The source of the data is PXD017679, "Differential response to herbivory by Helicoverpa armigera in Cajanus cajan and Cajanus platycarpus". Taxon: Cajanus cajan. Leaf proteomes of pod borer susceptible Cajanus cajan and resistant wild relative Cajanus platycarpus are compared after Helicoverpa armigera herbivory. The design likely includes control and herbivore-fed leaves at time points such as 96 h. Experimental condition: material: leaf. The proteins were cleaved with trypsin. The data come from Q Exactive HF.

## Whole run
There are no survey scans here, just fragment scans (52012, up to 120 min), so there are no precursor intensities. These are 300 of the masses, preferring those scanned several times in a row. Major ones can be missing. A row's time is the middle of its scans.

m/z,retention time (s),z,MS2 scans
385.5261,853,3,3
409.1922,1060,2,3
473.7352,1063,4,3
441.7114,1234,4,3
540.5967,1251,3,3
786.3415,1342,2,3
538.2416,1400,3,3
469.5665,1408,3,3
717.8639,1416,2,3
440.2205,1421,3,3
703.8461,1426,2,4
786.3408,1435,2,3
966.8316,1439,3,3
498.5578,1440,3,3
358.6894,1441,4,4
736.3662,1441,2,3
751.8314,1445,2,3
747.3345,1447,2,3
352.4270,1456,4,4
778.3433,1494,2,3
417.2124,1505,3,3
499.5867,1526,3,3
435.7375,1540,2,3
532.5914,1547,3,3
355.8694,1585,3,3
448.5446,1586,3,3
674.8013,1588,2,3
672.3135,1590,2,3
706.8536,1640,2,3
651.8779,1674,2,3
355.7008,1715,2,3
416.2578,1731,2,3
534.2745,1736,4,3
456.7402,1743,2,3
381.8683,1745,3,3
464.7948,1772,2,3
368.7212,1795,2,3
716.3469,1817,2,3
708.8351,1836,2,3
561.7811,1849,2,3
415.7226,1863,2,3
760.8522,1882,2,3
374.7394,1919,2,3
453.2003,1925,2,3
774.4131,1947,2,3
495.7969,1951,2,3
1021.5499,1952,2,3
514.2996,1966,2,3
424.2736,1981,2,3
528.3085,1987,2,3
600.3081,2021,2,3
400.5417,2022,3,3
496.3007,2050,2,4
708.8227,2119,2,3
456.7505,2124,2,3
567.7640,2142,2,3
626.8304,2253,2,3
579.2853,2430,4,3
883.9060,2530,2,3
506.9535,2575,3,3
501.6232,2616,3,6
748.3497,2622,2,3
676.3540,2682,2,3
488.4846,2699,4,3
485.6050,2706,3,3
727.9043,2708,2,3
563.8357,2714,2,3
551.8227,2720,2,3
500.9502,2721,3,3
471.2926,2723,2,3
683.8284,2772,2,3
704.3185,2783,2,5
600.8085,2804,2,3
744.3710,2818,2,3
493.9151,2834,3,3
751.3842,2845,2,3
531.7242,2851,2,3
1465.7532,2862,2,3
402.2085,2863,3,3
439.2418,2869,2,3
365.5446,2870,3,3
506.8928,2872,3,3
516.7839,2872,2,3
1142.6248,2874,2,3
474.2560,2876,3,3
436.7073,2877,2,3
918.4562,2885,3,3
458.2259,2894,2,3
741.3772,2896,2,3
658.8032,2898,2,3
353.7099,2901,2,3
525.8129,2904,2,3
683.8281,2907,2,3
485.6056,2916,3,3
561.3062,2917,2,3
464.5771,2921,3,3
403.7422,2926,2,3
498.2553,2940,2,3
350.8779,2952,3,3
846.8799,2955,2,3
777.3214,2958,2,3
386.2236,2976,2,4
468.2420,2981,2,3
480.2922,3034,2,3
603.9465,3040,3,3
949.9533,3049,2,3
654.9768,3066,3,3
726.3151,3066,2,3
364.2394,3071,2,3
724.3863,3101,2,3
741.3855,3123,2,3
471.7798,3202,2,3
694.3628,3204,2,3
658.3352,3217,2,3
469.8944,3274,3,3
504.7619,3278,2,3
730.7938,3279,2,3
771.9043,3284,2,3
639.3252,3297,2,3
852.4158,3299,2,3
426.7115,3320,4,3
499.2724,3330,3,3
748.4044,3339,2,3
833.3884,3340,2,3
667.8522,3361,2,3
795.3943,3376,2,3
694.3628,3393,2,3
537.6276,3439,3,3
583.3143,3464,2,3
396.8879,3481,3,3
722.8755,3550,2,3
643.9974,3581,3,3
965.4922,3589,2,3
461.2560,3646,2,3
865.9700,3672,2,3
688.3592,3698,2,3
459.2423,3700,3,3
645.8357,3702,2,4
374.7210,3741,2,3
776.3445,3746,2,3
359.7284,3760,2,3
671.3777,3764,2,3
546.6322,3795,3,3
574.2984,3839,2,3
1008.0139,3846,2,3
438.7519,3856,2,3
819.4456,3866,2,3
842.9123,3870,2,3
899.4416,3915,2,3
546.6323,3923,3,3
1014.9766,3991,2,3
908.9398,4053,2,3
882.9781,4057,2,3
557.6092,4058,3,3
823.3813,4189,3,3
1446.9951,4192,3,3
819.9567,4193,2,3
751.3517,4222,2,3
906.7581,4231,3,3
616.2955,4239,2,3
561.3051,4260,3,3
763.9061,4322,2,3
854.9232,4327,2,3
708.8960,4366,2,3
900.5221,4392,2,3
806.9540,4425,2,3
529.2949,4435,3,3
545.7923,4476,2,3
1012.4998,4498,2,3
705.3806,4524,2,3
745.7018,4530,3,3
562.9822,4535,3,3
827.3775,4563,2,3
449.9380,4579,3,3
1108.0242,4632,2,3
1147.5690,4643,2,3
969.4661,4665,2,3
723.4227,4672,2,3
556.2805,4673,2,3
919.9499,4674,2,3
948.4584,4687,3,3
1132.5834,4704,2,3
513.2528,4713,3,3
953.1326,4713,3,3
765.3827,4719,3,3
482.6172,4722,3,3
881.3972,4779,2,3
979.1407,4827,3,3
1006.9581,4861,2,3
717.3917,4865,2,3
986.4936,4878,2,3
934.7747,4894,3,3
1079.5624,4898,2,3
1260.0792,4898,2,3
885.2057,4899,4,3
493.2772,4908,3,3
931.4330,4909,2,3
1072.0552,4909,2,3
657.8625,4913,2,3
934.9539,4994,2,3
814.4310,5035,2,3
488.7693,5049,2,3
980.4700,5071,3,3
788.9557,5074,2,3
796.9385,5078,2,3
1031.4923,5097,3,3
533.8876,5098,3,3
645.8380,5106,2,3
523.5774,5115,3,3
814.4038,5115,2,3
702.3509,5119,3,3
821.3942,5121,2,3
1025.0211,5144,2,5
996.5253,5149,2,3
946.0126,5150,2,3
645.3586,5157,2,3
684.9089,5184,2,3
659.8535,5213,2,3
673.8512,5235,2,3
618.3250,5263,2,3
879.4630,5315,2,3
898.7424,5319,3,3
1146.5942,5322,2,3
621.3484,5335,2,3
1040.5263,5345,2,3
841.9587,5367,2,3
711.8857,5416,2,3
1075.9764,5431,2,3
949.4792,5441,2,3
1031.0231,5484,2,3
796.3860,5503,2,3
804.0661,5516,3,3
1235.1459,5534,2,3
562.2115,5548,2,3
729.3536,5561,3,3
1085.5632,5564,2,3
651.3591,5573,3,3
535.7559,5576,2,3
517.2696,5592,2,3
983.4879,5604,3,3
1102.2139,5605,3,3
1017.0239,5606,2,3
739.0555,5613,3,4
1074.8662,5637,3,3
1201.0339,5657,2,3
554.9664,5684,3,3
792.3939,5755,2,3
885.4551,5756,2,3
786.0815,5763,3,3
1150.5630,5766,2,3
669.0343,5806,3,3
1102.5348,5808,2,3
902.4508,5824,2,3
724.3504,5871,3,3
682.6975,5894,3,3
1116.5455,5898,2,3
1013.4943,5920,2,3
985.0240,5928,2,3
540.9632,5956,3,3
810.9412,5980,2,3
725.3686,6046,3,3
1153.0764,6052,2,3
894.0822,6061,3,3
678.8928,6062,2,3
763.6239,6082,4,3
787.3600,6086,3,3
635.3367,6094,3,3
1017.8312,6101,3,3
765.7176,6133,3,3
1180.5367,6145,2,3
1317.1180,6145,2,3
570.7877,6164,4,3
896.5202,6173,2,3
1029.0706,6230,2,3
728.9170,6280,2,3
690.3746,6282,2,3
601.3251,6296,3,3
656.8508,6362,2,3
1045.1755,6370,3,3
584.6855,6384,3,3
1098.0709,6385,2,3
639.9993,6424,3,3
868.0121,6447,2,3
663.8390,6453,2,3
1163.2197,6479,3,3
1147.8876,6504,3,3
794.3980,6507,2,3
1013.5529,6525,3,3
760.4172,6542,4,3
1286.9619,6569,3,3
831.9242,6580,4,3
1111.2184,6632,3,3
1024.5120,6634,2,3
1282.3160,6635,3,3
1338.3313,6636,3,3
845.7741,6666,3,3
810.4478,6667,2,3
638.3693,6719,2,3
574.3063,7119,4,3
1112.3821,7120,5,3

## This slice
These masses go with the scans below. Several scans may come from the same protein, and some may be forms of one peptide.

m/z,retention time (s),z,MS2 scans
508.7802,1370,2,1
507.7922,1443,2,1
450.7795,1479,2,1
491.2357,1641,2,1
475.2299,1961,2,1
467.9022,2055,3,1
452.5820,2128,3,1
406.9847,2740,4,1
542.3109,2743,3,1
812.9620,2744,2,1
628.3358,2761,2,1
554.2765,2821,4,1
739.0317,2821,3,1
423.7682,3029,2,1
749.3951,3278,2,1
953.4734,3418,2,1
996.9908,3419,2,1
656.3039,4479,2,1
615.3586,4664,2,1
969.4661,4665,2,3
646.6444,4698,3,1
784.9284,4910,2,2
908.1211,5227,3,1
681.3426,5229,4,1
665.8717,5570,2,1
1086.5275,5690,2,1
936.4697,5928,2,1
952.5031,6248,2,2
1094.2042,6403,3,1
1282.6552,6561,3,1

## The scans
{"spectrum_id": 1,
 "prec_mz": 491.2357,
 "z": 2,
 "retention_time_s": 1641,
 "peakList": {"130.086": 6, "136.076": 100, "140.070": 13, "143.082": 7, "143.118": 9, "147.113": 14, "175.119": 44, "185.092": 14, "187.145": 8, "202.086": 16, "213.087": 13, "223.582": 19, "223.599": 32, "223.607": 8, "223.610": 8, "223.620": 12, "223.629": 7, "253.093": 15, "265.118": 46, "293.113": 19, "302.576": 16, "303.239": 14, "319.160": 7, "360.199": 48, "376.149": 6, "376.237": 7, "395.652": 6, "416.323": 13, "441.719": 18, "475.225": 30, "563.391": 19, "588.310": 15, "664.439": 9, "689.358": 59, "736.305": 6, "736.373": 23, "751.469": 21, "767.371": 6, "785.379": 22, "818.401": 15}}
Top hit: YETIDQGR
ID confidence: 99%
From: Uncharacterized protein (KK1_018367, A0A151T9S7)
Peak assignments:
| m/z | ion |
|---|---|
| 136.076 | imm(Y) |
| 175.119 | y1 |
| 265.118 | a2 |
| 293.113 | b2 |
| 360.199 | y3 |
| 376.149 | b3-H2O |
| 475.225 | y4 |
| 588.310 | y5 |
| 689.358 | y6 |
| 818.401 | y7 |

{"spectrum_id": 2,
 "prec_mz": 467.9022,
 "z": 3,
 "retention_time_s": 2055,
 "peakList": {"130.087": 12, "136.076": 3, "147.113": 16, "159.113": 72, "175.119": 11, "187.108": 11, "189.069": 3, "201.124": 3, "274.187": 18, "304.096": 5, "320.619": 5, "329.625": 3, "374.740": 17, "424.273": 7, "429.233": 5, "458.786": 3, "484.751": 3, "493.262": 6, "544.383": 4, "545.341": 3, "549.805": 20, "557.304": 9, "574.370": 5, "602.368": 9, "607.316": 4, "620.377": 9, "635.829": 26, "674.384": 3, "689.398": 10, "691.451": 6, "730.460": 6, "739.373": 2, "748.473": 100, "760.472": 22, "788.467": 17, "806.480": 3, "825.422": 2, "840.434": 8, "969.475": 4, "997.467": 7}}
Top hit: MGDLQSGRPGEVR
ID confidence: 99%
From: Peroxidase (KK1_034823, A0A151RML6)
Peak assignments:
| m/z | ion |
|---|---|
| 175.119 | y1 |
| 189.069 | b2 |
| 274.187 | y2 |
| 304.096 | b3 |
| 429.233 | y8++ |
| 484.751 | y9-NH3++ |
| 493.262 | y9++ |
| 549.805 | y10++ |
| 557.304 | y5 |
| 607.316 | y11++ |
| 635.829 | y12++ |
| 840.434 | y8-NH3 |

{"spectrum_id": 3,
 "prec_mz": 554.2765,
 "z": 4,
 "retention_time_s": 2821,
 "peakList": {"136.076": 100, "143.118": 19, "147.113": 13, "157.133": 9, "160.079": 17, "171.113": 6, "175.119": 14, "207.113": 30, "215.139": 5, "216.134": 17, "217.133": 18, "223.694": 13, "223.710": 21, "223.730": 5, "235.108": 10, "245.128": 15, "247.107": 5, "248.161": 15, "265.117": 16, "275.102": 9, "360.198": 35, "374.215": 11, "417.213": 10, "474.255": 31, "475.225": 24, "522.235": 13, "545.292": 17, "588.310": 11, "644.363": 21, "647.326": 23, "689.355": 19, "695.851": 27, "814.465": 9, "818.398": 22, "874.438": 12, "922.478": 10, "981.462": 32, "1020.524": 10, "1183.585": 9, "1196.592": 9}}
Against scan 1, the neutral mass is about 1232.62 Da heavier. Recurring here: scan 1's y1, y3, y4, y5, y6 and y7.
Top hit: SKPFYNSPPSKYETIDQGR
ID confidence: 99%
From: Uncharacterized protein (KK1_018367, A0A151T9S7)
Peak assignments:
| m/z | ion |
|---|---|
| 136.076 | imm(Y) |
| 175.119 | y1 |
| 215.139 | int TI |
| 216.134 | b2 |
| 217.133 | int PF-CO |
| 245.128 | int PF |
| 360.198 | y3 |
| 475.225 | y4 |
| 522.235 | int PFYN |
| 588.310 | y5 |
| 647.326 | y11++ |
| 689.355 | y6 |
| 695.851 | y12++ |
| 818.398 | y7 |
| 981.462 | y8 |
| 1196.592 | y10 |

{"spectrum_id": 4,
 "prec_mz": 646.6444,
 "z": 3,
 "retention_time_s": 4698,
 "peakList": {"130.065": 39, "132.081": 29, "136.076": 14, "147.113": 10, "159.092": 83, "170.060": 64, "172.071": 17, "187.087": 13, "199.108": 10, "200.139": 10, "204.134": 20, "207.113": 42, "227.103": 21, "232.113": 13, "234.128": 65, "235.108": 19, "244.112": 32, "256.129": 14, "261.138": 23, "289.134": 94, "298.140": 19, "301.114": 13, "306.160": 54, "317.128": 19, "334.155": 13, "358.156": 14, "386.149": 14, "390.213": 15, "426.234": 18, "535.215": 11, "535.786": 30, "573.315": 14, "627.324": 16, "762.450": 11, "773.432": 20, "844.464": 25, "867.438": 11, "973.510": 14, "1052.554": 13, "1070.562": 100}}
Top hit: WFSFGNEPEAKPGTWGK
ID confidence: 99%
From: Uncharacterized protein (KK1_018367, A0A151T9S7)
Peak assignments:
| m/z | ion |
|---|---|
| 147.113 | y1 |
| 159.092 | imm(W) |
| 204.134 | y2 |
| 256.129 | int PGT |
| 298.140 | int PEA |
| 301.114 | int GNE |
| 306.160 | a2 |
| 334.155 | b2 |
| 390.213 | y3 |
| 426.234 | int PEAK |
| 535.786 | y10++ |
| 627.324 | y6-H2O |
| 773.432 | y7 |
| 844.464 | y8 |
| 973.510 | y9 |
| 1052.554 | y10-H2O |
| 1070.562 | y10 |

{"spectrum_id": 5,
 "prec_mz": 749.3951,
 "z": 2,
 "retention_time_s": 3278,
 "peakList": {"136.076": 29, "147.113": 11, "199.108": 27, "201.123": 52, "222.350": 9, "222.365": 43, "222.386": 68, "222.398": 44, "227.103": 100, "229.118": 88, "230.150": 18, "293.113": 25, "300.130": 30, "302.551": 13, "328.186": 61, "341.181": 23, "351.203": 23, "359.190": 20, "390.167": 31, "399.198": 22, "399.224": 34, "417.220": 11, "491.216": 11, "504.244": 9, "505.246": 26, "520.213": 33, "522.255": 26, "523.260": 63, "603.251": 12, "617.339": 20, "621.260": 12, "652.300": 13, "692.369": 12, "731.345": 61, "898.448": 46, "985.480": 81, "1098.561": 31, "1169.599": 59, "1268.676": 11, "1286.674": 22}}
Top hit: DLVALSGSHSIGQGR at M+1
ID confidence: 99%
From: Peroxidase (KK1_034823, A0A151RML6)
Peak assignments:
| m/z | ion |
|---|---|
| 201.123 | a2 |
| 229.118 | b2 |
| 328.186 | b3 |
| 399.224 | b4 |
| 417.220 | y4 |
| 617.339 | y6 |
| 898.448 | y9 |
| 985.480 | y10 |
| 1098.561 | y11 |
| 1169.599 | y12 |
| 1268.676 | y13 |

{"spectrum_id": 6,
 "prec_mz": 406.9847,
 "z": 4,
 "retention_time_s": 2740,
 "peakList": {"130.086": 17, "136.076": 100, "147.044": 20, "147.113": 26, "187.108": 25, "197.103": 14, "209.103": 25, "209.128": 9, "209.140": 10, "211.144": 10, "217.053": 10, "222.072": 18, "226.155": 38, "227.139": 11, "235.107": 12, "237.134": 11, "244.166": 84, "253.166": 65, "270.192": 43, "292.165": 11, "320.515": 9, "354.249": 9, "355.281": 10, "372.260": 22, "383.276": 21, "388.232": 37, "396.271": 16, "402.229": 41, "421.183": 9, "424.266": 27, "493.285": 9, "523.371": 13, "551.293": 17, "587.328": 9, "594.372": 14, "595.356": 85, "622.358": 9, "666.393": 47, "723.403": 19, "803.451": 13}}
Top hit: LRIPDAHVTSYKPK
ID confidence: 99%
From: Uncharacterized protein (KK1_018367, A0A151T9S7)
Peak assignments:
| m/z | ion |
|---|---|
| 130.086 | y1-NH3 |
| 136.076 | imm(Y) |
| 147.113 | y1 |
| 209.103 | int AH |
| 209.140 | int HV-CO |
| 211.144 | int IP |
| 226.155 | y2-H2O |
| 227.139 | y2-NH3 |
| 237.134 | int HV |
| 244.166 | y2 |
| 253.166 | b2-NH3 |
| 270.192 | b2 |
| 292.165 | int YK |
| 320.515 | y8+++ |
| 354.249 | y3-H2O |
| 355.281 | a3 |
| 372.260 | y3 |
| 383.276 | b3 |
| 402.229 | b7++ |
| 421.183 | int PDAH |
| 493.285 | b9-H2O++ |
| 595.356 | b5 |
| 622.358 | y5 |
| 666.393 | b6 |
| 723.403 | y6 |
| 803.451 | b7 |

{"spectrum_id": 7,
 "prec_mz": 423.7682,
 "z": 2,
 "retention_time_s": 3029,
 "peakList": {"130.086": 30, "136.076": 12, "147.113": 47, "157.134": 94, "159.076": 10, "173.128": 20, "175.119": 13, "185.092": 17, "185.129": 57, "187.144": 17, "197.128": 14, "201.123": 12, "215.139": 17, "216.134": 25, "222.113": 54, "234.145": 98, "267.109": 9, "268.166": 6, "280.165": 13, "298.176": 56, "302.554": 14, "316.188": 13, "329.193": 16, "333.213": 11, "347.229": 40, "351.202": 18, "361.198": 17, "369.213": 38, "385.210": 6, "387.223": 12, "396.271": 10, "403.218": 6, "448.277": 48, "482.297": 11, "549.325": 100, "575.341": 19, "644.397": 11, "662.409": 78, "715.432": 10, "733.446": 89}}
Top hit: IAITTLSK
ID confidence: 99%
From: 7,8-dihydroneopterin aldolase (KK1_003223, A0A151SQF5)
Peak assignments:
| m/z | ion |
|---|---|
| 130.086 | y1-NH3 |
| 147.113 | y1 |
| 157.134 | a2 |
| 173.128 | int LS-CO |
| 185.129 | b2 |
| 187.144 | int IT-CO |
| 197.128 | int IT-H2O |
| 201.123 | int LS |
| 215.139 | int IT |
| 216.134 | y2-H2O |
| 234.145 | y2 |
| 298.176 | int ITT-H2O |
| 316.188 | int ITT |
| 347.229 | y3 |
| 387.223 | int AITT |
| 403.218 | int TTLS |
| 448.277 | y4 |
| 482.297 | b5-H2O |
| 549.325 | y5 |
| 644.397 | y6-H2O |
| 662.409 | y6 |
| 715.432 | y7-H2O |
| 733.446 | y7 |

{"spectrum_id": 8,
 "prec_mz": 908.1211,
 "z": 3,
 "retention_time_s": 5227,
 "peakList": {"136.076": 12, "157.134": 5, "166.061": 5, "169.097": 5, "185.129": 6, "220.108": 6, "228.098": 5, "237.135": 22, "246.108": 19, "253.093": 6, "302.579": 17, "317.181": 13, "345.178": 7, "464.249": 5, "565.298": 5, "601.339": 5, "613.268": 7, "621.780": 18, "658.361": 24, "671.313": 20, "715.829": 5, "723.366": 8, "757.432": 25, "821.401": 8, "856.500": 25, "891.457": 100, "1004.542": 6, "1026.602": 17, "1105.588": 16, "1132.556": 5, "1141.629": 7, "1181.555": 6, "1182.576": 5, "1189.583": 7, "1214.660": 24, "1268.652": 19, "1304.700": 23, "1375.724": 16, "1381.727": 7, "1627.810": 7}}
Top hit: VHWKDDGFQEVLYTIPATGTGPYK
ID confidence: 90%
From: Uncharacterized protein (KK1_018367, A0A151T9S7)
Peak assignments:
| m/z | ion |
|---|---|
| 136.076 | imm(Y) |
| 169.097 | int PA |
| 237.135 | b2 |
| 464.249 | y4 |
| 565.298 | y5 |
| 613.268 | b10-NH3++ |
| 621.780 | b10++ |
| 671.313 | b11++ |
| 723.366 | y7 |
| 891.457 | y9 |
| 1004.542 | y10 |
| 1105.588 | y11 |
| 1268.652 | y12 |
| 1381.727 | y13 |

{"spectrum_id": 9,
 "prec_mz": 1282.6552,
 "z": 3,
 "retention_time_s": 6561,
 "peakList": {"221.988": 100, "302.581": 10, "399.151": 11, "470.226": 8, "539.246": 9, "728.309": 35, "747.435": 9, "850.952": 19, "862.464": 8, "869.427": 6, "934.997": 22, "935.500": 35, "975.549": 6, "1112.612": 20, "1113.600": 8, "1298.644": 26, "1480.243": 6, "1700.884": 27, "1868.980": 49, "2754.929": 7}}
Top hit: unassigned
A peptide near this m/z would explain some peaks: EGSITSIQAVYVPADDLTDPAPATTFAHLDATTVLSR, 3+, precursor 1281.98. Ions: y7 747.435, y8 862.464, y9 975.549, y10 1112.612, y18 1868.980

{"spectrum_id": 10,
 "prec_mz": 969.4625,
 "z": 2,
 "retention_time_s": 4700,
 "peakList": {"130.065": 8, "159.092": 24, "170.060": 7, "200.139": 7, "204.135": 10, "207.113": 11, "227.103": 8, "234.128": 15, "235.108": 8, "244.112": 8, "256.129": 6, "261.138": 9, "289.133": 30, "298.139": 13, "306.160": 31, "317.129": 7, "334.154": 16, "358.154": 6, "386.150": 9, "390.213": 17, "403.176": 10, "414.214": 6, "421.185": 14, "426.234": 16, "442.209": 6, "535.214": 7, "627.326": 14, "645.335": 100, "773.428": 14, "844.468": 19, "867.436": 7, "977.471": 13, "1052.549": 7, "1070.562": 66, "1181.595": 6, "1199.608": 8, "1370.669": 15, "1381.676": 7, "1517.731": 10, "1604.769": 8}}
The same neutral mass as scan 4, at another charge and at about the same time. Shared peaks include scan 4's b2, y2, y3, y7, y8 and y10.
Top hit: WFSFGNEPEAKPGTWGK
ID confidence: 99%
From: Uncharacterized protein (KK1_018367, A0A151T9S7)
Peak assignments:
| m/z | ion |
|---|---|
| 159.092 | imm(W) |
| 200.139 | int AK |
| 204.135 | y2 |
| 207.113 | int FS-CO |
| 227.103 | int EP |
| 235.108 | int FS |
| 256.129 | int PGT |
| 298.139 | int PEA |
| 306.160 | a2 |
| 334.154 | b2 |
| 390.213 | y3 |
| 403.176 | b3-H2O |
| 421.185 | b3 |
| 426.234 | int PEAK |
| 442.209 | int PGTW |
| 627.326 | y6-H2O |
| 645.335 | y6 |
| 773.428 | y7 |
| 844.468 | y8 |
| 1052.549 | y10-H2O |
| 1070.562 | y10 |
| 1181.595 | y11-H2O |
| 1199.608 | y11 |
| 1370.669 | y13 |
| 1517.731 | y14 |
| 1604.769 | y15 |

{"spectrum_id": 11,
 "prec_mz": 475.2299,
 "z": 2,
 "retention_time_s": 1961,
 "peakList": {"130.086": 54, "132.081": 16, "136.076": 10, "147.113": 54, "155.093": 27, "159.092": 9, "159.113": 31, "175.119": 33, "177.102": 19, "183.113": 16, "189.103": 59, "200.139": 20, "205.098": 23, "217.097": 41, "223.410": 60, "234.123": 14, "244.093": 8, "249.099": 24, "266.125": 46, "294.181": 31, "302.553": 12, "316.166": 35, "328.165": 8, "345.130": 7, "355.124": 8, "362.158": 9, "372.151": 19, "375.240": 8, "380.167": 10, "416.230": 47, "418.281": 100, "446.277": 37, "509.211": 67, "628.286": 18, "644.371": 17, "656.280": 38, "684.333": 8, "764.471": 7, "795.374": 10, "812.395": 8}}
Top hit: HQNEFFK
ID confidence: 99%
From: Peroxidase (KK1_034823, A0A151RML6)
Peak assignments:
| m/z | ion |
|---|---|
| 130.086 | y1-NH3 |
| 147.113 | y1 |
| 249.099 | b2-NH3 |
| 266.125 | b2 |
| 294.181 | y2 |
| 362.158 | b3-H2O |
| 372.151 | int QNE |
| 380.167 | b3 |
| 509.211 | b4 |
| 628.286 | a5 |
| 656.280 | b5 |
| 684.333 | y5 |
| 795.374 | y6-NH3 |
| 812.395 | y6 |

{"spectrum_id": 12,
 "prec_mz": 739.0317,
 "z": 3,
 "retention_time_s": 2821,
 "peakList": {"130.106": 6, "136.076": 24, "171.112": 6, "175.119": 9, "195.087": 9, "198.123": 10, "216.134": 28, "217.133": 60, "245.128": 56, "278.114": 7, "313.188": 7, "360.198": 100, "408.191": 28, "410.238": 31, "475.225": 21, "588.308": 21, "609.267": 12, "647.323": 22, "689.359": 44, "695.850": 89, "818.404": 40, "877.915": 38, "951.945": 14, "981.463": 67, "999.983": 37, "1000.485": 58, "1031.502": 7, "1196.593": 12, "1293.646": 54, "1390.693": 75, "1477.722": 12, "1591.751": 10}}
Top hit: SKPFYNSPPSKYETIDQGR at M+1
ID confidence: 99%
From: Uncharacterized protein (KK1_018367, A0A151T9S7)
Peak assignments:
| m/z | ion |
|---|---|
| 136.076 | imm(Y) |
| 175.119 | y1 |
| 198.123 | b2-H2O |
| 216.134 | b2 |
| 217.133 | int PF-CO |
| 245.128 | int PF |
| 278.114 | int YN |
| 313.188 | b3 |
| 360.198 | y3 |
| 408.191 | int PFY |
| 410.238 | int PPSK |
| 475.225 | y4 |
| 588.308 | y5 |
| 609.267 | int PFYNS |
| 647.323 | y11++ |
| 689.359 | y6 |
| 695.850 | y12++ |
| 818.404 | y7 |
| 877.915 | y15++ |
| 981.463 | y8 |
| 999.983 | y17++ |
| 1000.485 | b9-H2O |
| 1196.593 | y10 |
| 1293.646 | y11 |
| 1390.693 | y12 |
| 1477.722 | y13 |
| 1591.751 | y14 |

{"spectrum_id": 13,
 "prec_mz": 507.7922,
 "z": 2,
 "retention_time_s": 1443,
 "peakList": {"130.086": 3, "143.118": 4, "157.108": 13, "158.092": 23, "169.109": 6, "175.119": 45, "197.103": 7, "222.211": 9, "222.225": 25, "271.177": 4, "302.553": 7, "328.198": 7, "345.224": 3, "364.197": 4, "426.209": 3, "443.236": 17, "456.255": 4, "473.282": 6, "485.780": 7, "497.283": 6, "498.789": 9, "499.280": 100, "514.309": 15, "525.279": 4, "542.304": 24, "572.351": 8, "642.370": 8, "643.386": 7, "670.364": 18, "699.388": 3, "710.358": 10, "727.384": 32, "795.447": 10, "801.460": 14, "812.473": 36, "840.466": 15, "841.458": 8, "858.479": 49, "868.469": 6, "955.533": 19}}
Top hit: RGGTAVQGLR
ID confidence: 99%
From: Uncharacterized protein (KK1_018367, A0A151T9S7)
Peak assignments:
| m/z | ion |
|---|---|
| 157.108 | y1-H2O |
| 158.092 | y1-NH3 |
| 175.119 | y1 |
| 197.103 | b2-NH3 |
| 271.177 | y2-NH3 |
| 328.198 | y3-NH3 |
| 345.224 | y3 |
| 364.197 | b8++ |
| 426.209 | b5-NH3 |
| 443.236 | b5 |
| 456.255 | y4-NH3 |
| 473.282 | y4 |
| 498.789 | prec-H2O++ |
| 499.280 | prec-NH3++ |
| 514.309 | a6 |
| 525.279 | b6-NH3 |
| 542.304 | b6 |
| 572.351 | y5 |
| 642.370 | a7 |
| 643.386 | y6 |
| 670.364 | b7 |
| 699.388 | a8 |
| 710.358 | b8-NH3 |
| 727.384 | b8 |
| 801.460 | y8 |
| 812.473 | a9 |
| 840.466 | b9 |
| 841.458 | y9-NH3 |
| 858.479 | y9 |

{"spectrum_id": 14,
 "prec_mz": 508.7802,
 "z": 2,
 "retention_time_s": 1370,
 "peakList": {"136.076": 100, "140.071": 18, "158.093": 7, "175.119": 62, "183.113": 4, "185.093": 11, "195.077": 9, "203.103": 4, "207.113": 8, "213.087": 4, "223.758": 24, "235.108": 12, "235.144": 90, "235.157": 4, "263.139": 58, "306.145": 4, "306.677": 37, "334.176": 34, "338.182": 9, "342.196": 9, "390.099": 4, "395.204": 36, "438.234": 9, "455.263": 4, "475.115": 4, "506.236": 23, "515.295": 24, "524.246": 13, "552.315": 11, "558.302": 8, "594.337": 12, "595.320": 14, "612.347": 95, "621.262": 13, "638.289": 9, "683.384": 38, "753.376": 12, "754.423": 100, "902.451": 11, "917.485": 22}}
Top hit: VYAAPPKDR
ID confidence: 99%
From: Uncharacterized protein (KK1_018367, A0A151T9S7)
Peak assignments:
| m/z | ion |
|---|---|
| 136.076 | imm(Y) |
| 158.093 | y1-NH3 |
| 175.119 | y1 |
| 207.113 | int YA-CO |
| 235.108 | int YA |
| 235.144 | a2 |
| 263.139 | b2 |
| 306.145 | int YAA |
| 306.677 | y5++ |
| 334.176 | b3 |
| 342.196 | y6++ |
| 438.234 | int PPKD |
| 515.295 | y4 |
| 594.337 | y5-H2O |
| 595.320 | y5-NH3 |
| 612.347 | y5 |
| 683.384 | y6 |
| 754.423 | y7 |
| 917.485 | y8 |

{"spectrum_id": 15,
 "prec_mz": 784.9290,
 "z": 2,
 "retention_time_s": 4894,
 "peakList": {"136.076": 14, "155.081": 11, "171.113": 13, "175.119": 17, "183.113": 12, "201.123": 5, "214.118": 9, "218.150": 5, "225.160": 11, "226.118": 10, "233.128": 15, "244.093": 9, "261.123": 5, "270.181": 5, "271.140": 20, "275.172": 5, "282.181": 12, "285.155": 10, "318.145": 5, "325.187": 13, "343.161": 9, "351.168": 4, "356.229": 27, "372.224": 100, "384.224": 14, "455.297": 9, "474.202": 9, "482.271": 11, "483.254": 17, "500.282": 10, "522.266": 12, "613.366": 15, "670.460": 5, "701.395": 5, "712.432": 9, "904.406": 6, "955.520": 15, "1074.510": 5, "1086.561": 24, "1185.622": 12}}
Top hit: GGVGLVMNEVLQPGAK
ID confidence: 99%
From: Uncharacterized protein (KK1_018367, A0A151T9S7)
Peak assignments:
| m/z | ion |
|---|---|
| 155.081 | int PG |
| 171.113 | int GL |
| 201.123 | y2-NH3 |
| 214.118 | b3 |
| 218.150 | y2 |
| 226.118 | int QP |
| 244.093 | int NE |
| 270.181 | int VGL |
| 271.140 | b4 |
| 275.172 | y3 |
| 343.161 | int NEV |
| 356.229 | a5 |
| 372.224 | y4 |
| 384.224 | b5 |
| 474.202 | int VMNE |
| 483.254 | y5-NH3 |
| 500.282 | y5 |
| 613.366 | y6 |
| 712.432 | y7 |
| 955.520 | y9 |
| 1086.561 | y10 |
| 1185.622 | y11 |

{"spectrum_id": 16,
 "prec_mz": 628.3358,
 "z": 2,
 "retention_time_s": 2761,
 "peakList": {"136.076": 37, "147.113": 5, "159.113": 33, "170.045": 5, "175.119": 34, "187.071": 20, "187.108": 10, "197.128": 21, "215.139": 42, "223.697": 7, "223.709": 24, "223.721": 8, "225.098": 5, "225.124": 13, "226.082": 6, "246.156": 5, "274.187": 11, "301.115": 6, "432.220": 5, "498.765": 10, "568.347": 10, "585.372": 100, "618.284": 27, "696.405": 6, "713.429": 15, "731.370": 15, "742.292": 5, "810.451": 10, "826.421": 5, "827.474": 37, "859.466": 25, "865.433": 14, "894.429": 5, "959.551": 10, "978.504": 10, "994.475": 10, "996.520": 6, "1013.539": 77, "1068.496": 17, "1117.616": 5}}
Top hit: EIGENQPTLVR
ID confidence: 99%
From: Anthranilate N-benzoyltransferase protein 2 (KK1_024410, A0A151SGA0)
Peak assignments:
| m/z | ion |
|---|---|
| 175.119 | y1 |
| 187.071 | int GE |
| 215.139 | a2 |
| 225.124 | b2-H2O |
| 274.187 | y2 |
| 301.115 | int GEN |
| 568.347 | y5-NH3 |
| 585.372 | y5 |
| 696.405 | y6-NH3 |
| 713.429 | y6 |
| 810.451 | y7-NH3 |
| 827.474 | y7 |
| 996.520 | y9-NH3 |
| 1013.539 | y9 |

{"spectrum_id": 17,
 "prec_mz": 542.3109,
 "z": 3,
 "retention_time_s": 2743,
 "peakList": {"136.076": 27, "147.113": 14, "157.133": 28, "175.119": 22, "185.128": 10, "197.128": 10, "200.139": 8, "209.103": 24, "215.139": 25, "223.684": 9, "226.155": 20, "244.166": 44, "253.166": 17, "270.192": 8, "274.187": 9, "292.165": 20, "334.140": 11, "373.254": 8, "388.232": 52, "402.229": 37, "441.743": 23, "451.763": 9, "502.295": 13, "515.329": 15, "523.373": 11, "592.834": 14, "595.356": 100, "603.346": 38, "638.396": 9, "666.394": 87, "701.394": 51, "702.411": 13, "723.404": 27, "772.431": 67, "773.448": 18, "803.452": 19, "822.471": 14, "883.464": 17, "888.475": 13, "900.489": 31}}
Same neutral mass as scan 6, in a different charge state and at about the same time. The peaks in common include scan 6's b2, b5, b6, b7, b7++, y1, y2 and y6.
Top hit: LRIPDAHVTSYKPK
ID confidence: 99%
From: Uncharacterized protein (KK1_018367, A0A151T9S7)
Peak assignments:
| m/z | ion |
|---|---|
| 136.076 | imm(Y) |
| 147.113 | y1 |
| 209.103 | int AH |
| 226.155 | y2-H2O |
| 244.166 | y2 |
| 253.166 | b2-NH3 |
| 270.192 | b2 |
| 292.165 | int YK |
| 402.229 | b7++ |
| 451.763 | b8++ |
| 595.356 | b5 |
| 638.396 | a6 |
| 666.394 | b6 |
| 723.404 | y6 |
| 803.452 | b7 |
| 822.471 | y7 |
Likely co-fragmented peptide: ALQAGEQLVR, 2+, precursor 542.81. Ions: y1 175.119, b2 185.128, y2 274.187, y4 515.329, y6 701.394, y7 772.431, y8 900.489

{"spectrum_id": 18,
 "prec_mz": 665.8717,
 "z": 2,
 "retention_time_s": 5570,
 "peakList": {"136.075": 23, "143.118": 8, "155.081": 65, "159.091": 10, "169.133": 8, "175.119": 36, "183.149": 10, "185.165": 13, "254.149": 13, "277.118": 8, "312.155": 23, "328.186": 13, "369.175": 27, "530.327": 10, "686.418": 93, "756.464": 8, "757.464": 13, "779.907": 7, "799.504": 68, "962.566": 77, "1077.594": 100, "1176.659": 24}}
Top hit: GPVDYLGVEILR
ID confidence: 99%
From: 7,8-dihydroneopterin aldolase (KK1_003223, A0A151SQF5)
Peak assignments:
| m/z | ion |
|---|---|
| 136.075 | imm(Y) |
| 155.081 | b2 |
| 175.119 | y1 |
| 254.149 | b3 |
| 312.155 | int PVD |
| 369.175 | b4 |
| 530.327 | y4 |
| 686.418 | y6 |
| 799.504 | y7 |
| 962.566 | y8 |
| 1077.594 | y9 |
| 1176.659 | y10 |

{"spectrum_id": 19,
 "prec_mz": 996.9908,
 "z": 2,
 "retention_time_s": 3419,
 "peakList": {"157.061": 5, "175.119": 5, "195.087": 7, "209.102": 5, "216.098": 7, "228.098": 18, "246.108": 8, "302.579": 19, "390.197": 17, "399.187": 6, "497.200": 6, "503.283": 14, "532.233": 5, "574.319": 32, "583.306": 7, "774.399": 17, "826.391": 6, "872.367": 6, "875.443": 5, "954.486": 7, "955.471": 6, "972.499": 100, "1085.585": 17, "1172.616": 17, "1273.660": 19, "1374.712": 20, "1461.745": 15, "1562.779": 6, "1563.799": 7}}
Top hit: SSAANTSTTSLPTAEALNEK
ID confidence: 99%
From: Uncharacterized protein (KK1_018367, A0A151T9S7)
Peak assignments:
| m/z | ion |
|---|---|
| 157.061 | b2-H2O |
| 216.098 | int NT |
| 228.098 | b3-H2O |
| 246.108 | b3 |
| 390.197 | y3 |
| 399.187 | int PTAE |
| 503.283 | y4 |
| 532.233 | b6 |
| 574.319 | y5 |
| 583.306 | int PTAEAL |
| 774.399 | y7 |
| 875.443 | y8 |
| 954.486 | y9-H2O |
| 955.471 | y9-NH3 |
| 972.499 | y9 |
| 1085.585 | y10 |
| 1172.616 | y11 |
| 1273.660 | y12 |
| 1374.712 | y13 |
| 1461.745 | y14 |
| 1562.779 | y15 |

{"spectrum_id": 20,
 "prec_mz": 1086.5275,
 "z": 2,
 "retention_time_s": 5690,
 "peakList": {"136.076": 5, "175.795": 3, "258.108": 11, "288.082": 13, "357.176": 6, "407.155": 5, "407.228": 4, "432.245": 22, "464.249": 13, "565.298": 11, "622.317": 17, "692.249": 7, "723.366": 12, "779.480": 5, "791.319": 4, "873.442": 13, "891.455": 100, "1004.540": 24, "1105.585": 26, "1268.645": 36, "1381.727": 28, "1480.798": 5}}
Compared with scan 8, this peptide measures about 550.30 Da lighter. Shared peaks include that scan's y4, y5, y7, y9, y10, y11, y12 and y13.
Top hit: DDGFQEVLYTIPATGTGPYK
ID confidence: 99%
From: Uncharacterized protein (KK1_018367, A0A151T9S7)
Peak assignments:
| m/z | ion |
|---|---|
| 136.076 | imm(Y) |
| 258.108 | int QE |
| 288.082 | b3 |
| 357.176 | int QEV |
| 407.228 | y3 |
| 464.249 | y4 |
| 565.298 | y5 |
| 622.317 | y6 |
| 692.249 | b6 |
| 723.366 | y7 |
| 791.319 | b7 |
| 873.442 | y9-H2O |
| 891.455 | y9 |
| 1004.540 | y10 |
| 1105.585 | y11 |
| 1268.645 | y12 |
| 1381.727 | y13 |
| 1480.798 | y14 |

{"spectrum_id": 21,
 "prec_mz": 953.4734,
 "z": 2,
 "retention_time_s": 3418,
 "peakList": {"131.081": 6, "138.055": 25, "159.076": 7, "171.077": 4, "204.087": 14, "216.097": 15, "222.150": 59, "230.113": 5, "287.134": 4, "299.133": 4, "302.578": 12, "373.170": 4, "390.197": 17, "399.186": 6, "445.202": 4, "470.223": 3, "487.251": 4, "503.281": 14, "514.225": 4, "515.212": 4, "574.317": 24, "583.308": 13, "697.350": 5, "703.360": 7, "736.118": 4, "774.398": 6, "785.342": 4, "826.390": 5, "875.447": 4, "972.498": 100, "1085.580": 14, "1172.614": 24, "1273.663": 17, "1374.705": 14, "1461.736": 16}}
Compared with scan 19, the neutral mass is about 87.03 Da lighter. Shared peaks include that scan's y7, y8, y9, y10, y11, y12, y13 and y14. Shifted by that mass: that scan's b3 to 159.076 (b2 here), b6 to 445.202 (b5 here).
Top hit: SAANTSTTSLPTAEALNEK
ID confidence: 99%
From: Uncharacterized protein (KK1_018367, A0A151T9S7)
Peak assignments:
| m/z | ion |
|---|---|
| 131.081 | a2 |
| 159.076 | b2 |
| 216.097 | int NT |
| 230.113 | b3 |
| 287.134 | int ANT |
| 373.170 | y3-NH3 |
| 390.197 | y3 |
| 399.186 | int PTAE |
| 445.202 | b5 |
| 470.223 | int PTAEA |
| 503.281 | y4 |
| 514.225 | b6-H2O |
| 515.212 | b6-NH3 |
| 574.317 | y5 |
| 583.308 | int PTAEAL |
| 703.360 | y6 |
| 774.398 | y7 |
| 875.447 | y8 |
| 972.498 | y9 |
| 1085.580 | y10 |
| 1172.614 | y11 |
| 1273.663 | y12 |
| 1374.705 | y13 |
| 1461.736 | y14 |

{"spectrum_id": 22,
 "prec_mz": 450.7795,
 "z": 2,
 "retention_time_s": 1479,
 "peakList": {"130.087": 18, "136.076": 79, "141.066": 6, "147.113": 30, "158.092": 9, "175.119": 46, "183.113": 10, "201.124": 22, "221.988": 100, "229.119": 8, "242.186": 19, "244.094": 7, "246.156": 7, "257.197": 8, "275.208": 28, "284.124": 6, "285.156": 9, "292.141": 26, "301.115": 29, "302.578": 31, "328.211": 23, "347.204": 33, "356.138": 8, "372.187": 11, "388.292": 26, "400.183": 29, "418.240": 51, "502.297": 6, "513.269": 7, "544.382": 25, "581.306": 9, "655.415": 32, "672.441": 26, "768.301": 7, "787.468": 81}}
Top hit: GADGVLIKK
ID confidence: 80%
Runners-up: QGDLVLKK [10%]
More than one sequence is compatible with the scan.
From: Hpc2-related domain-containing protein (KK1_020958, A0A151UBK7), if the peptide is right
Peak assignments, taking the likeliest candidate:
| m/z | ion |
|---|---|
| 130.087 | y1-NH3 |
| 147.113 | y1 |
| 244.094 | b3 |
| 257.197 | y2-H2O |
| 275.208 | y2 |
| 301.115 | b4 |
| 372.187 | a5 |
| 388.292 | y3 |
| 400.183 | b5 |
| 513.269 | b6 |
Likely co-fragmented peptide: M[+15.9949]AHPEGEYATAR, 3+, precursor 450.20. Ions: y1 175.119, y2 246.156, y3 347.204, b3 356.138, y4 418.240, y5 581.306, b7 768.301

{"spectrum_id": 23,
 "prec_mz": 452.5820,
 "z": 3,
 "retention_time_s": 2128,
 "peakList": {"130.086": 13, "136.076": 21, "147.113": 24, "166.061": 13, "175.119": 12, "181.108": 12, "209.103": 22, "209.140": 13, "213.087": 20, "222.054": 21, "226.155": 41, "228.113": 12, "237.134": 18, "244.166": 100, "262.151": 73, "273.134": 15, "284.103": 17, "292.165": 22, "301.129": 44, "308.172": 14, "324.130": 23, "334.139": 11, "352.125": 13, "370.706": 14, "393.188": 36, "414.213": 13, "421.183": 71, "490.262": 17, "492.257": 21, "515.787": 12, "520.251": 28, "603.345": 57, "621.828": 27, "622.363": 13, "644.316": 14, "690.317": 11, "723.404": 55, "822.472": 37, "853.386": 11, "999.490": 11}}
Against scan 6, this peptide measures about 269.19 Da lighter. The peaks in common include scan 6's y1, y2 and y6.
Top hit: IPDAHVTSYKPK
ID confidence: 99%
From: Uncharacterized protein (KK1_018367, A0A151T9S7)
Peak assignments:
| m/z | ion |
|---|---|
| 130.086 | y1-NH3 |
| 136.076 | imm(Y) |
| 147.113 | y1 |
| 226.155 | y2-H2O |
| 244.166 | y2 |
| 308.172 | int AHV |
| 324.130 | int DAH |
| 421.183 | int PDAH |
| 515.787 | y9++ |
| 520.251 | int PDAHV |
| 621.828 | y11++ |
| 723.404 | y6 |
| 822.472 | y7 |

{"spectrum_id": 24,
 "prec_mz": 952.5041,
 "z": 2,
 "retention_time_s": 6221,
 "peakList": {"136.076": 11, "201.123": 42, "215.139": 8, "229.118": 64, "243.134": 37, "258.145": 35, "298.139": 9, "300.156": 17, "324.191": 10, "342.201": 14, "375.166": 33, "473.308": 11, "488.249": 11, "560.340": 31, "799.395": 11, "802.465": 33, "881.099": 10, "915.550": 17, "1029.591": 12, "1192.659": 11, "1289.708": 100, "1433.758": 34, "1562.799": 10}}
Top hit: EVLEGSPYNLLESVVQK
ID confidence: 99%
From: 7,8-dihydroneopterin aldolase (KK1_003223, A0A151SQF5)
Peak assignments:
| m/z | ion |
|---|---|
| 136.076 | imm(Y) |
| 201.123 | a2 |
| 215.139 | int LE-CO |
| 229.118 | b2 |
| 243.134 | int LE |
| 258.145 | y2-NH3 |
| 300.156 | int LEG |
| 324.191 | b3-H2O |
| 342.201 | b3 |
| 375.166 | int PYN |
| 473.308 | y4 |
| 488.249 | int PYNL |
| 560.340 | y5 |
| 802.465 | y7 |
| 915.550 | y8 |
| 1029.591 | y9 |
| 1192.659 | y10 |
| 1289.708 | y11 |
| 1433.758 | y13 |
| 1562.799 | y14 |

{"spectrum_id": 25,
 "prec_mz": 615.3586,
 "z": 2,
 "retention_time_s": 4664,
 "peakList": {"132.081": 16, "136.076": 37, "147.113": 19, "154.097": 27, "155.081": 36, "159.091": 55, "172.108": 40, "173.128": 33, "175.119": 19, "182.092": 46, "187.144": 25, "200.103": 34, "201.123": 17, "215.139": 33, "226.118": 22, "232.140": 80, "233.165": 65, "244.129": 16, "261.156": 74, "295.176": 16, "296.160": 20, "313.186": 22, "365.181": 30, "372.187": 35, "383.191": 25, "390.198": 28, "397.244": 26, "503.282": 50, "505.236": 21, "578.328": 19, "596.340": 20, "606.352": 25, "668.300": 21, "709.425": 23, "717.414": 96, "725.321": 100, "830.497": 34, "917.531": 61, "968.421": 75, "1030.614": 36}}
Top hit: QALSITLLENK
ID confidence: 99%
From: Uncharacterized protein (KK1_018367, A0A151T9S7)
Peak assignments:
| m/z | ion |
|---|---|
| 147.113 | y1 |
| 172.108 | a2 |
| 173.128 | int LS-CO |
| 182.092 | b2-H2O |
| 187.144 | int IT-CO |
| 200.103 | b2 |
| 201.123 | int LS |
| 215.139 | int IT |
| 244.129 | y2-NH3 |
| 261.156 | y2 |
| 295.176 | b3-H2O |
| 296.160 | b3-NH3 |
| 313.186 | b3 |
| 372.187 | y3-H2O |
| 383.191 | b4-NH3 |
| 390.198 | y3 |
| 503.282 | y4 |
| 596.340 | b6-H2O |
| 606.352 | prec-H2O++ |
| 709.425 | b7-H2O |
| 717.414 | y6 |
| 830.497 | y7 |
| 917.531 | y8 |
| 1030.614 | y9 |

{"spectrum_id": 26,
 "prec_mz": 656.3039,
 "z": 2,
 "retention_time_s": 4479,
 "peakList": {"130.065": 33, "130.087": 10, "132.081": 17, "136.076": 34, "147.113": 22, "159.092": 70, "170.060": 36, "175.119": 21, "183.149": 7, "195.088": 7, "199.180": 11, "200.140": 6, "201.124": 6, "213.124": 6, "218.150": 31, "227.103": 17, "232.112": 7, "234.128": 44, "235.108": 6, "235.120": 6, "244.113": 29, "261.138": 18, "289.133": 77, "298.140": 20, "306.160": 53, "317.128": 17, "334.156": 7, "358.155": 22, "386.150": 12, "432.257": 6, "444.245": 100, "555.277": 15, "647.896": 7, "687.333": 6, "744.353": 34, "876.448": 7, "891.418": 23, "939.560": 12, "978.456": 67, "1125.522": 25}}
Relative to scan 10, this peptide measures about 626.32 Da lighter. Shared peaks include that scan's b2. Moved by the same mass: scan 10's y7 to 147.113 (y1 here), y8 to 218.150 (y2 here), y10 to 444.245 (y4 here), y13 to 744.353 (y7 here), y14 to 891.418 (y8 here).
Top hit: WFSFGNEPEAK
ID confidence: 99%
From: Uncharacterized protein (KK1_018367, A0A151T9S7)
Peak assignments:
| m/z | ion |
|---|---|
| 130.087 | y1-NH3 |
| 147.113 | y1 |
| 159.092 | imm(W) |
| 200.140 | y2-H2O |
| 201.124 | y2-NH3 |
| 218.150 | y2 |
| 227.103 | int EP |
| 235.108 | int FS |
| 298.140 | int PEA |
| 306.160 | a2 |
| 334.156 | b2 |
| 444.245 | y4 |
| 555.277 | y5-H2O |
| 687.333 | y6 |
| 744.353 | y7 |
| 891.418 | y8 |
| 978.456 | y9 |
| 1125.522 | y10 |

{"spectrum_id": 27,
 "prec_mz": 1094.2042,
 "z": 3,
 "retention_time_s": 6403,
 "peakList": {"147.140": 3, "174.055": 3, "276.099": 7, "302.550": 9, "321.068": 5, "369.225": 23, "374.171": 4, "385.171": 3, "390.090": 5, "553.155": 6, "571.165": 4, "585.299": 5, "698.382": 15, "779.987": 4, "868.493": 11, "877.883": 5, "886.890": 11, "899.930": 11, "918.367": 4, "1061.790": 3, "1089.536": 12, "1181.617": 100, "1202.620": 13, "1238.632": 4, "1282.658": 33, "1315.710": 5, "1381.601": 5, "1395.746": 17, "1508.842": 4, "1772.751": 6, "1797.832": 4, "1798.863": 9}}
Top hit: C[+57.0215]C[+57.0215]SYIPHPPLSSPFEILTPSEAVISEPPR
ID confidence: 90%
From: Uncharacterized protein (KK1_018367, A0A151T9S7)
Peak assignments:
| m/z | ion |
|---|---|
| 321.068 | b2 |
| 369.225 | y3 |
| 374.171 | int PFE |
| 385.171 | int PSEA |
| 390.090 | b3-H2O |
| 553.155 | b4-H2O |
| 571.165 | b4 |
| 585.299 | y5 |
| 698.382 | y6 |
| 868.493 | y8 |
| 877.883 | b15-H2O++ |
| 886.890 | b15++ |
| 918.367 | b7 |
| 1181.617 | y11 |
| 1282.658 | y12 |
| 1381.601 | b12-H2O |
| 1395.746 | y13 |
| 1508.842 | y14 |

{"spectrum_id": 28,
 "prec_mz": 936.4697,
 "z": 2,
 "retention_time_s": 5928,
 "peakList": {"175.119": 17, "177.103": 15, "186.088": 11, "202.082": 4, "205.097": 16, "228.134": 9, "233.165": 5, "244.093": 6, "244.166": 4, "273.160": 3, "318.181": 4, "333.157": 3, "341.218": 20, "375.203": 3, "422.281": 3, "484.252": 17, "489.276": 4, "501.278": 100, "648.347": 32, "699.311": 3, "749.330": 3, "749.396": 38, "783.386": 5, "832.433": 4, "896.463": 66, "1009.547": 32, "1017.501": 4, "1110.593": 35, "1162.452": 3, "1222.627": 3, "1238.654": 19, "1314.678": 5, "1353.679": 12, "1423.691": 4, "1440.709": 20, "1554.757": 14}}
Top hit: GFLNSDQTLFTFPQTR
ID confidence: 99%
From: Peroxidase (KK1_034823, A0A151RML6)
Peak assignments:
| m/z | ion |
|---|---|
| 175.119 | y1 |
| 177.103 | a2 |
| 202.082 | int NS |
| 205.097 | b2 |
| 228.134 | int LN |
| 244.093 | int DQ |
| 318.181 | b3 |
| 375.203 | int FLN |
| 484.252 | y4-NH3 |
| 501.278 | y4 |
| 648.347 | y5 |
| 749.396 | y6 |
| 896.463 | y7 |
| 1009.547 | y8 |
| 1110.593 | y9 |
| 1238.654 | y10 |
| 1353.679 | y11 |
| 1423.691 | y12-NH3 |
| 1440.709 | y12 |
| 1554.757 | y13 |

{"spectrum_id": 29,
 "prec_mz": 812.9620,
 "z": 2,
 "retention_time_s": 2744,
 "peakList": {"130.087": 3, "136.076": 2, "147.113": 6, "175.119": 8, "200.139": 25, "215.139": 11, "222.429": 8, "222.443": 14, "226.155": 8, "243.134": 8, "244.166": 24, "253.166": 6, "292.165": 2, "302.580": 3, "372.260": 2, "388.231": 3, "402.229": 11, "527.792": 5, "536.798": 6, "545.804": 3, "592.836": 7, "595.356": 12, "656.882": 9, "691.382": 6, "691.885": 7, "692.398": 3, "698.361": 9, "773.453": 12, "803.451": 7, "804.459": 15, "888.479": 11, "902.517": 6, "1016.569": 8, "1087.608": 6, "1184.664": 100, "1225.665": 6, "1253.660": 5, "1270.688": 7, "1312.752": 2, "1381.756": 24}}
The same neutral mass as scan 6, at another charge and at about the same time. Shared peaks include that scan's b5, b7, b7++, y1, y2 and y3.
Top hit: LRIPDAHVTSYKPK
ID confidence: 99%
From: Uncharacterized protein (KK1_018367, A0A151T9S7)
Peak assignments:
| m/z | ion |
|---|---|
| 130.087 | y1-NH3 |
| 136.076 | imm(Y) |
| 147.113 | y1 |
| 226.155 | y2-H2O |
| 244.166 | y2 |
| 253.166 | b2-NH3 |
| 372.260 | y3 |
| 402.229 | b7++ |
| 536.798 | b10-H2O++ |
| 545.804 | b10++ |
| 595.356 | b5 |
| 691.382 | b12++ |
| 691.885 | b12++ isotope |
| 803.451 | b7 |
| 902.517 | b8 |
| 1225.665 | a11 |
| 1253.660 | b11 |
| 1381.756 | b12 |

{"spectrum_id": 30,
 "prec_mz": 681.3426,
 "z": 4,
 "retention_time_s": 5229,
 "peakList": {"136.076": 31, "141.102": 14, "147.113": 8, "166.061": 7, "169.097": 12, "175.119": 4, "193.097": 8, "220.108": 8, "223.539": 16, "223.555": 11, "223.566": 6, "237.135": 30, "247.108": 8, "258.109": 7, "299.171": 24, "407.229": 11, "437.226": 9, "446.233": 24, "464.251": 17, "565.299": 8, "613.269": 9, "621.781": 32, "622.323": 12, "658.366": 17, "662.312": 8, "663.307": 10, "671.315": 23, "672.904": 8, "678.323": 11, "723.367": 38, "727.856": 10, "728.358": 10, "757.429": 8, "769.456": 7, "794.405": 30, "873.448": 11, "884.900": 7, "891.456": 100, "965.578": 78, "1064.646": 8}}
The same neutral mass as scan 8, in a different charge state and at about the same time. Shared peaks include scan 8's b2, b10++, b11++, y4, y5, y7 and y9.
Top hit: VHWKDDGFQEVLYTIPATGTGPYK
ID confidence: 99%
From: Uncharacterized protein (KK1_018367, A0A151T9S7)
Peak assignments:
| m/z | ion |
|---|---|
| 136.076 | imm(Y) |
| 141.102 | int PA-CO |
| 147.113 | y1 |
| 169.097 | int PA |
| 237.135 | b2 |
| 258.109 | int QE |
| 407.229 | y3 |
| 437.226 | y9-H2O++ |
| 446.233 | y9++ |
| 464.251 | y4 |
| 565.299 | y5 |
| 613.269 | b10-NH3++ |
| 621.781 | b10++ |
| 622.323 | y6 |
| 662.312 | b11-H2O++ |
| 671.315 | b11++ |
| 723.367 | y7 |
| 727.856 | b12++ |
| 728.358 | b12++ isotope |
| 794.405 | y8 |
| 873.448 | y9-H2O |
| 891.456 | y9 |
Likely co-fragmented peptide: QGLVPVIVEVGPR, 2+, precursor 681.91. Ions: y1 175.119, b3 299.171, y7 769.456, y9 965.578, y10 1064.646

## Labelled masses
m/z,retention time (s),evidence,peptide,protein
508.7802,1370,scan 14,VYAAPPKDR,Uncharacterized protein (A0A151T9S7)
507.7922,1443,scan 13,RGGTAVQGLR,Uncharacterized protein (A0A151T9S7)
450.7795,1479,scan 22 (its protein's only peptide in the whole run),GADGVLIKK (uncertain),"Hpc2-related domain-containing protein (A0A151UBK7), if the peptide is right (rests on one peptide)"
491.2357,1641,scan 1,YETIDQGR,Uncharacterized protein (A0A151T9S7)
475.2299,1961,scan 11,HQNEFFK,Peroxidase (A0A151RML6)
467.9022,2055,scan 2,MGDLQSGRPGEVR,Peroxidase (A0A151RML6)
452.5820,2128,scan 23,IPDAHVTSYKPK,Uncharacterized protein (A0A151T9S7)
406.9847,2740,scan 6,LRIPDAHVTSYKPK,Uncharacterized protein (A0A151T9S7)
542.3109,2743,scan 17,LRIPDAHVTSYKPK,Uncharacterized protein (A0A151T9S7)
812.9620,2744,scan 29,LRIPDAHVTSYKPK,Uncharacterized protein (A0A151T9S7)
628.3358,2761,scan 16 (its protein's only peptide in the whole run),EIGENQPTLVR,Anthranilate N-benzoyltransferase protein 2 (A0A151SGA0) (rests on one peptide)
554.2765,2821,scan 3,SKPFYNSPPSKYETIDQGR,Uncharacterized protein (A0A151T9S7)
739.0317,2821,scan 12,SKPFYNSPPSKYETIDQGR at M+1,Uncharacterized protein (A0A151T9S7)
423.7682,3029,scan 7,IAITTLSK,"7,8-dihydroneopterin aldolase (A0A151SQF5)"
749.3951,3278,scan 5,DLVALSGSHSIGQGR at M+1,Peroxidase (A0A151RML6)
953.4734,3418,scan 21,SAANTSTTSLPTAEALNEK,Uncharacterized protein (A0A151T9S7)
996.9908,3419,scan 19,SSAANTSTTSLPTAEALNEK,Uncharacterized protein (A0A151T9S7)
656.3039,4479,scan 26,WFSFGNEPEAK,Uncharacterized protein (A0A151T9S7)
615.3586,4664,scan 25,QALSITLLENK,Uncharacterized protein (A0A151T9S7)
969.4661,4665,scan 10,WFSFGNEPEAKPGTWGK,Uncharacterized protein (A0A151T9S7)
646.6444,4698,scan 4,WFSFGNEPEAKPGTWGK,Uncharacterized protein (A0A151T9S7)
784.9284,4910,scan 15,GGVGLVMNEVLQPGAK,Uncharacterized protein (A0A151T9S7)
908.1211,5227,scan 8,VHWKDDGFQEVLYTIPATGTGPYK,Uncharacterized protein (A0A151T9S7)
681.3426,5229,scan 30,VHWKDDGFQEVLYTIPATGTGPYK,Uncharacterized protein (A0A151T9S7)
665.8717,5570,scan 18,GPVDYLGVEILR,"7,8-dihydroneopterin aldolase (A0A151SQF5)"
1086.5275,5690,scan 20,DDGFQEVLYTIPATGTGPYK,Uncharacterized protein (A0A151T9S7)
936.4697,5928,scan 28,GFLNSDQTLFTFPQTR,Peroxidase (A0A151RML6)
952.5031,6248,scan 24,EVLEGSPYNLLESVVQK,"7,8-dihydroneopterin aldolase (A0A151SQF5)"
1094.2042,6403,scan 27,C[+57.0215]C[+57.0215]SYIPHPPLSSPFEILTPSEAVISEPPR,Uncharacterized protein (A0A151T9S7)
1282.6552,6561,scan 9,unlabelled,-

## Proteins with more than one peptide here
- Scans 1, 3, 4, 6, 8, 10, 12, 13, 14, 15, 17, 19, 20, 21, 23, 25, 26, 27, 29 and 30: 15 peptides of Uncharacterized protein (KK1_018367, A0A151T9S7). These scans cover residues 18-37, 66-103, 106-121, 196-262 and 266-293 of its 356 residues.
- Scans 2, 5, 11 and 28: 4 peptides of Peroxidase (KK1_034823, A0A151RML6). These scans cover residues 180-194, 259-274, 283-289 and 298-310 of its 338 residues.
- Scans 7, 18 and 24: 3 peptides of 7,8-dihydroneopterin aldolase (KK1_003223, A0A151SQF5). These scans cover residues 70-94 and 114-125 of its 132 residues.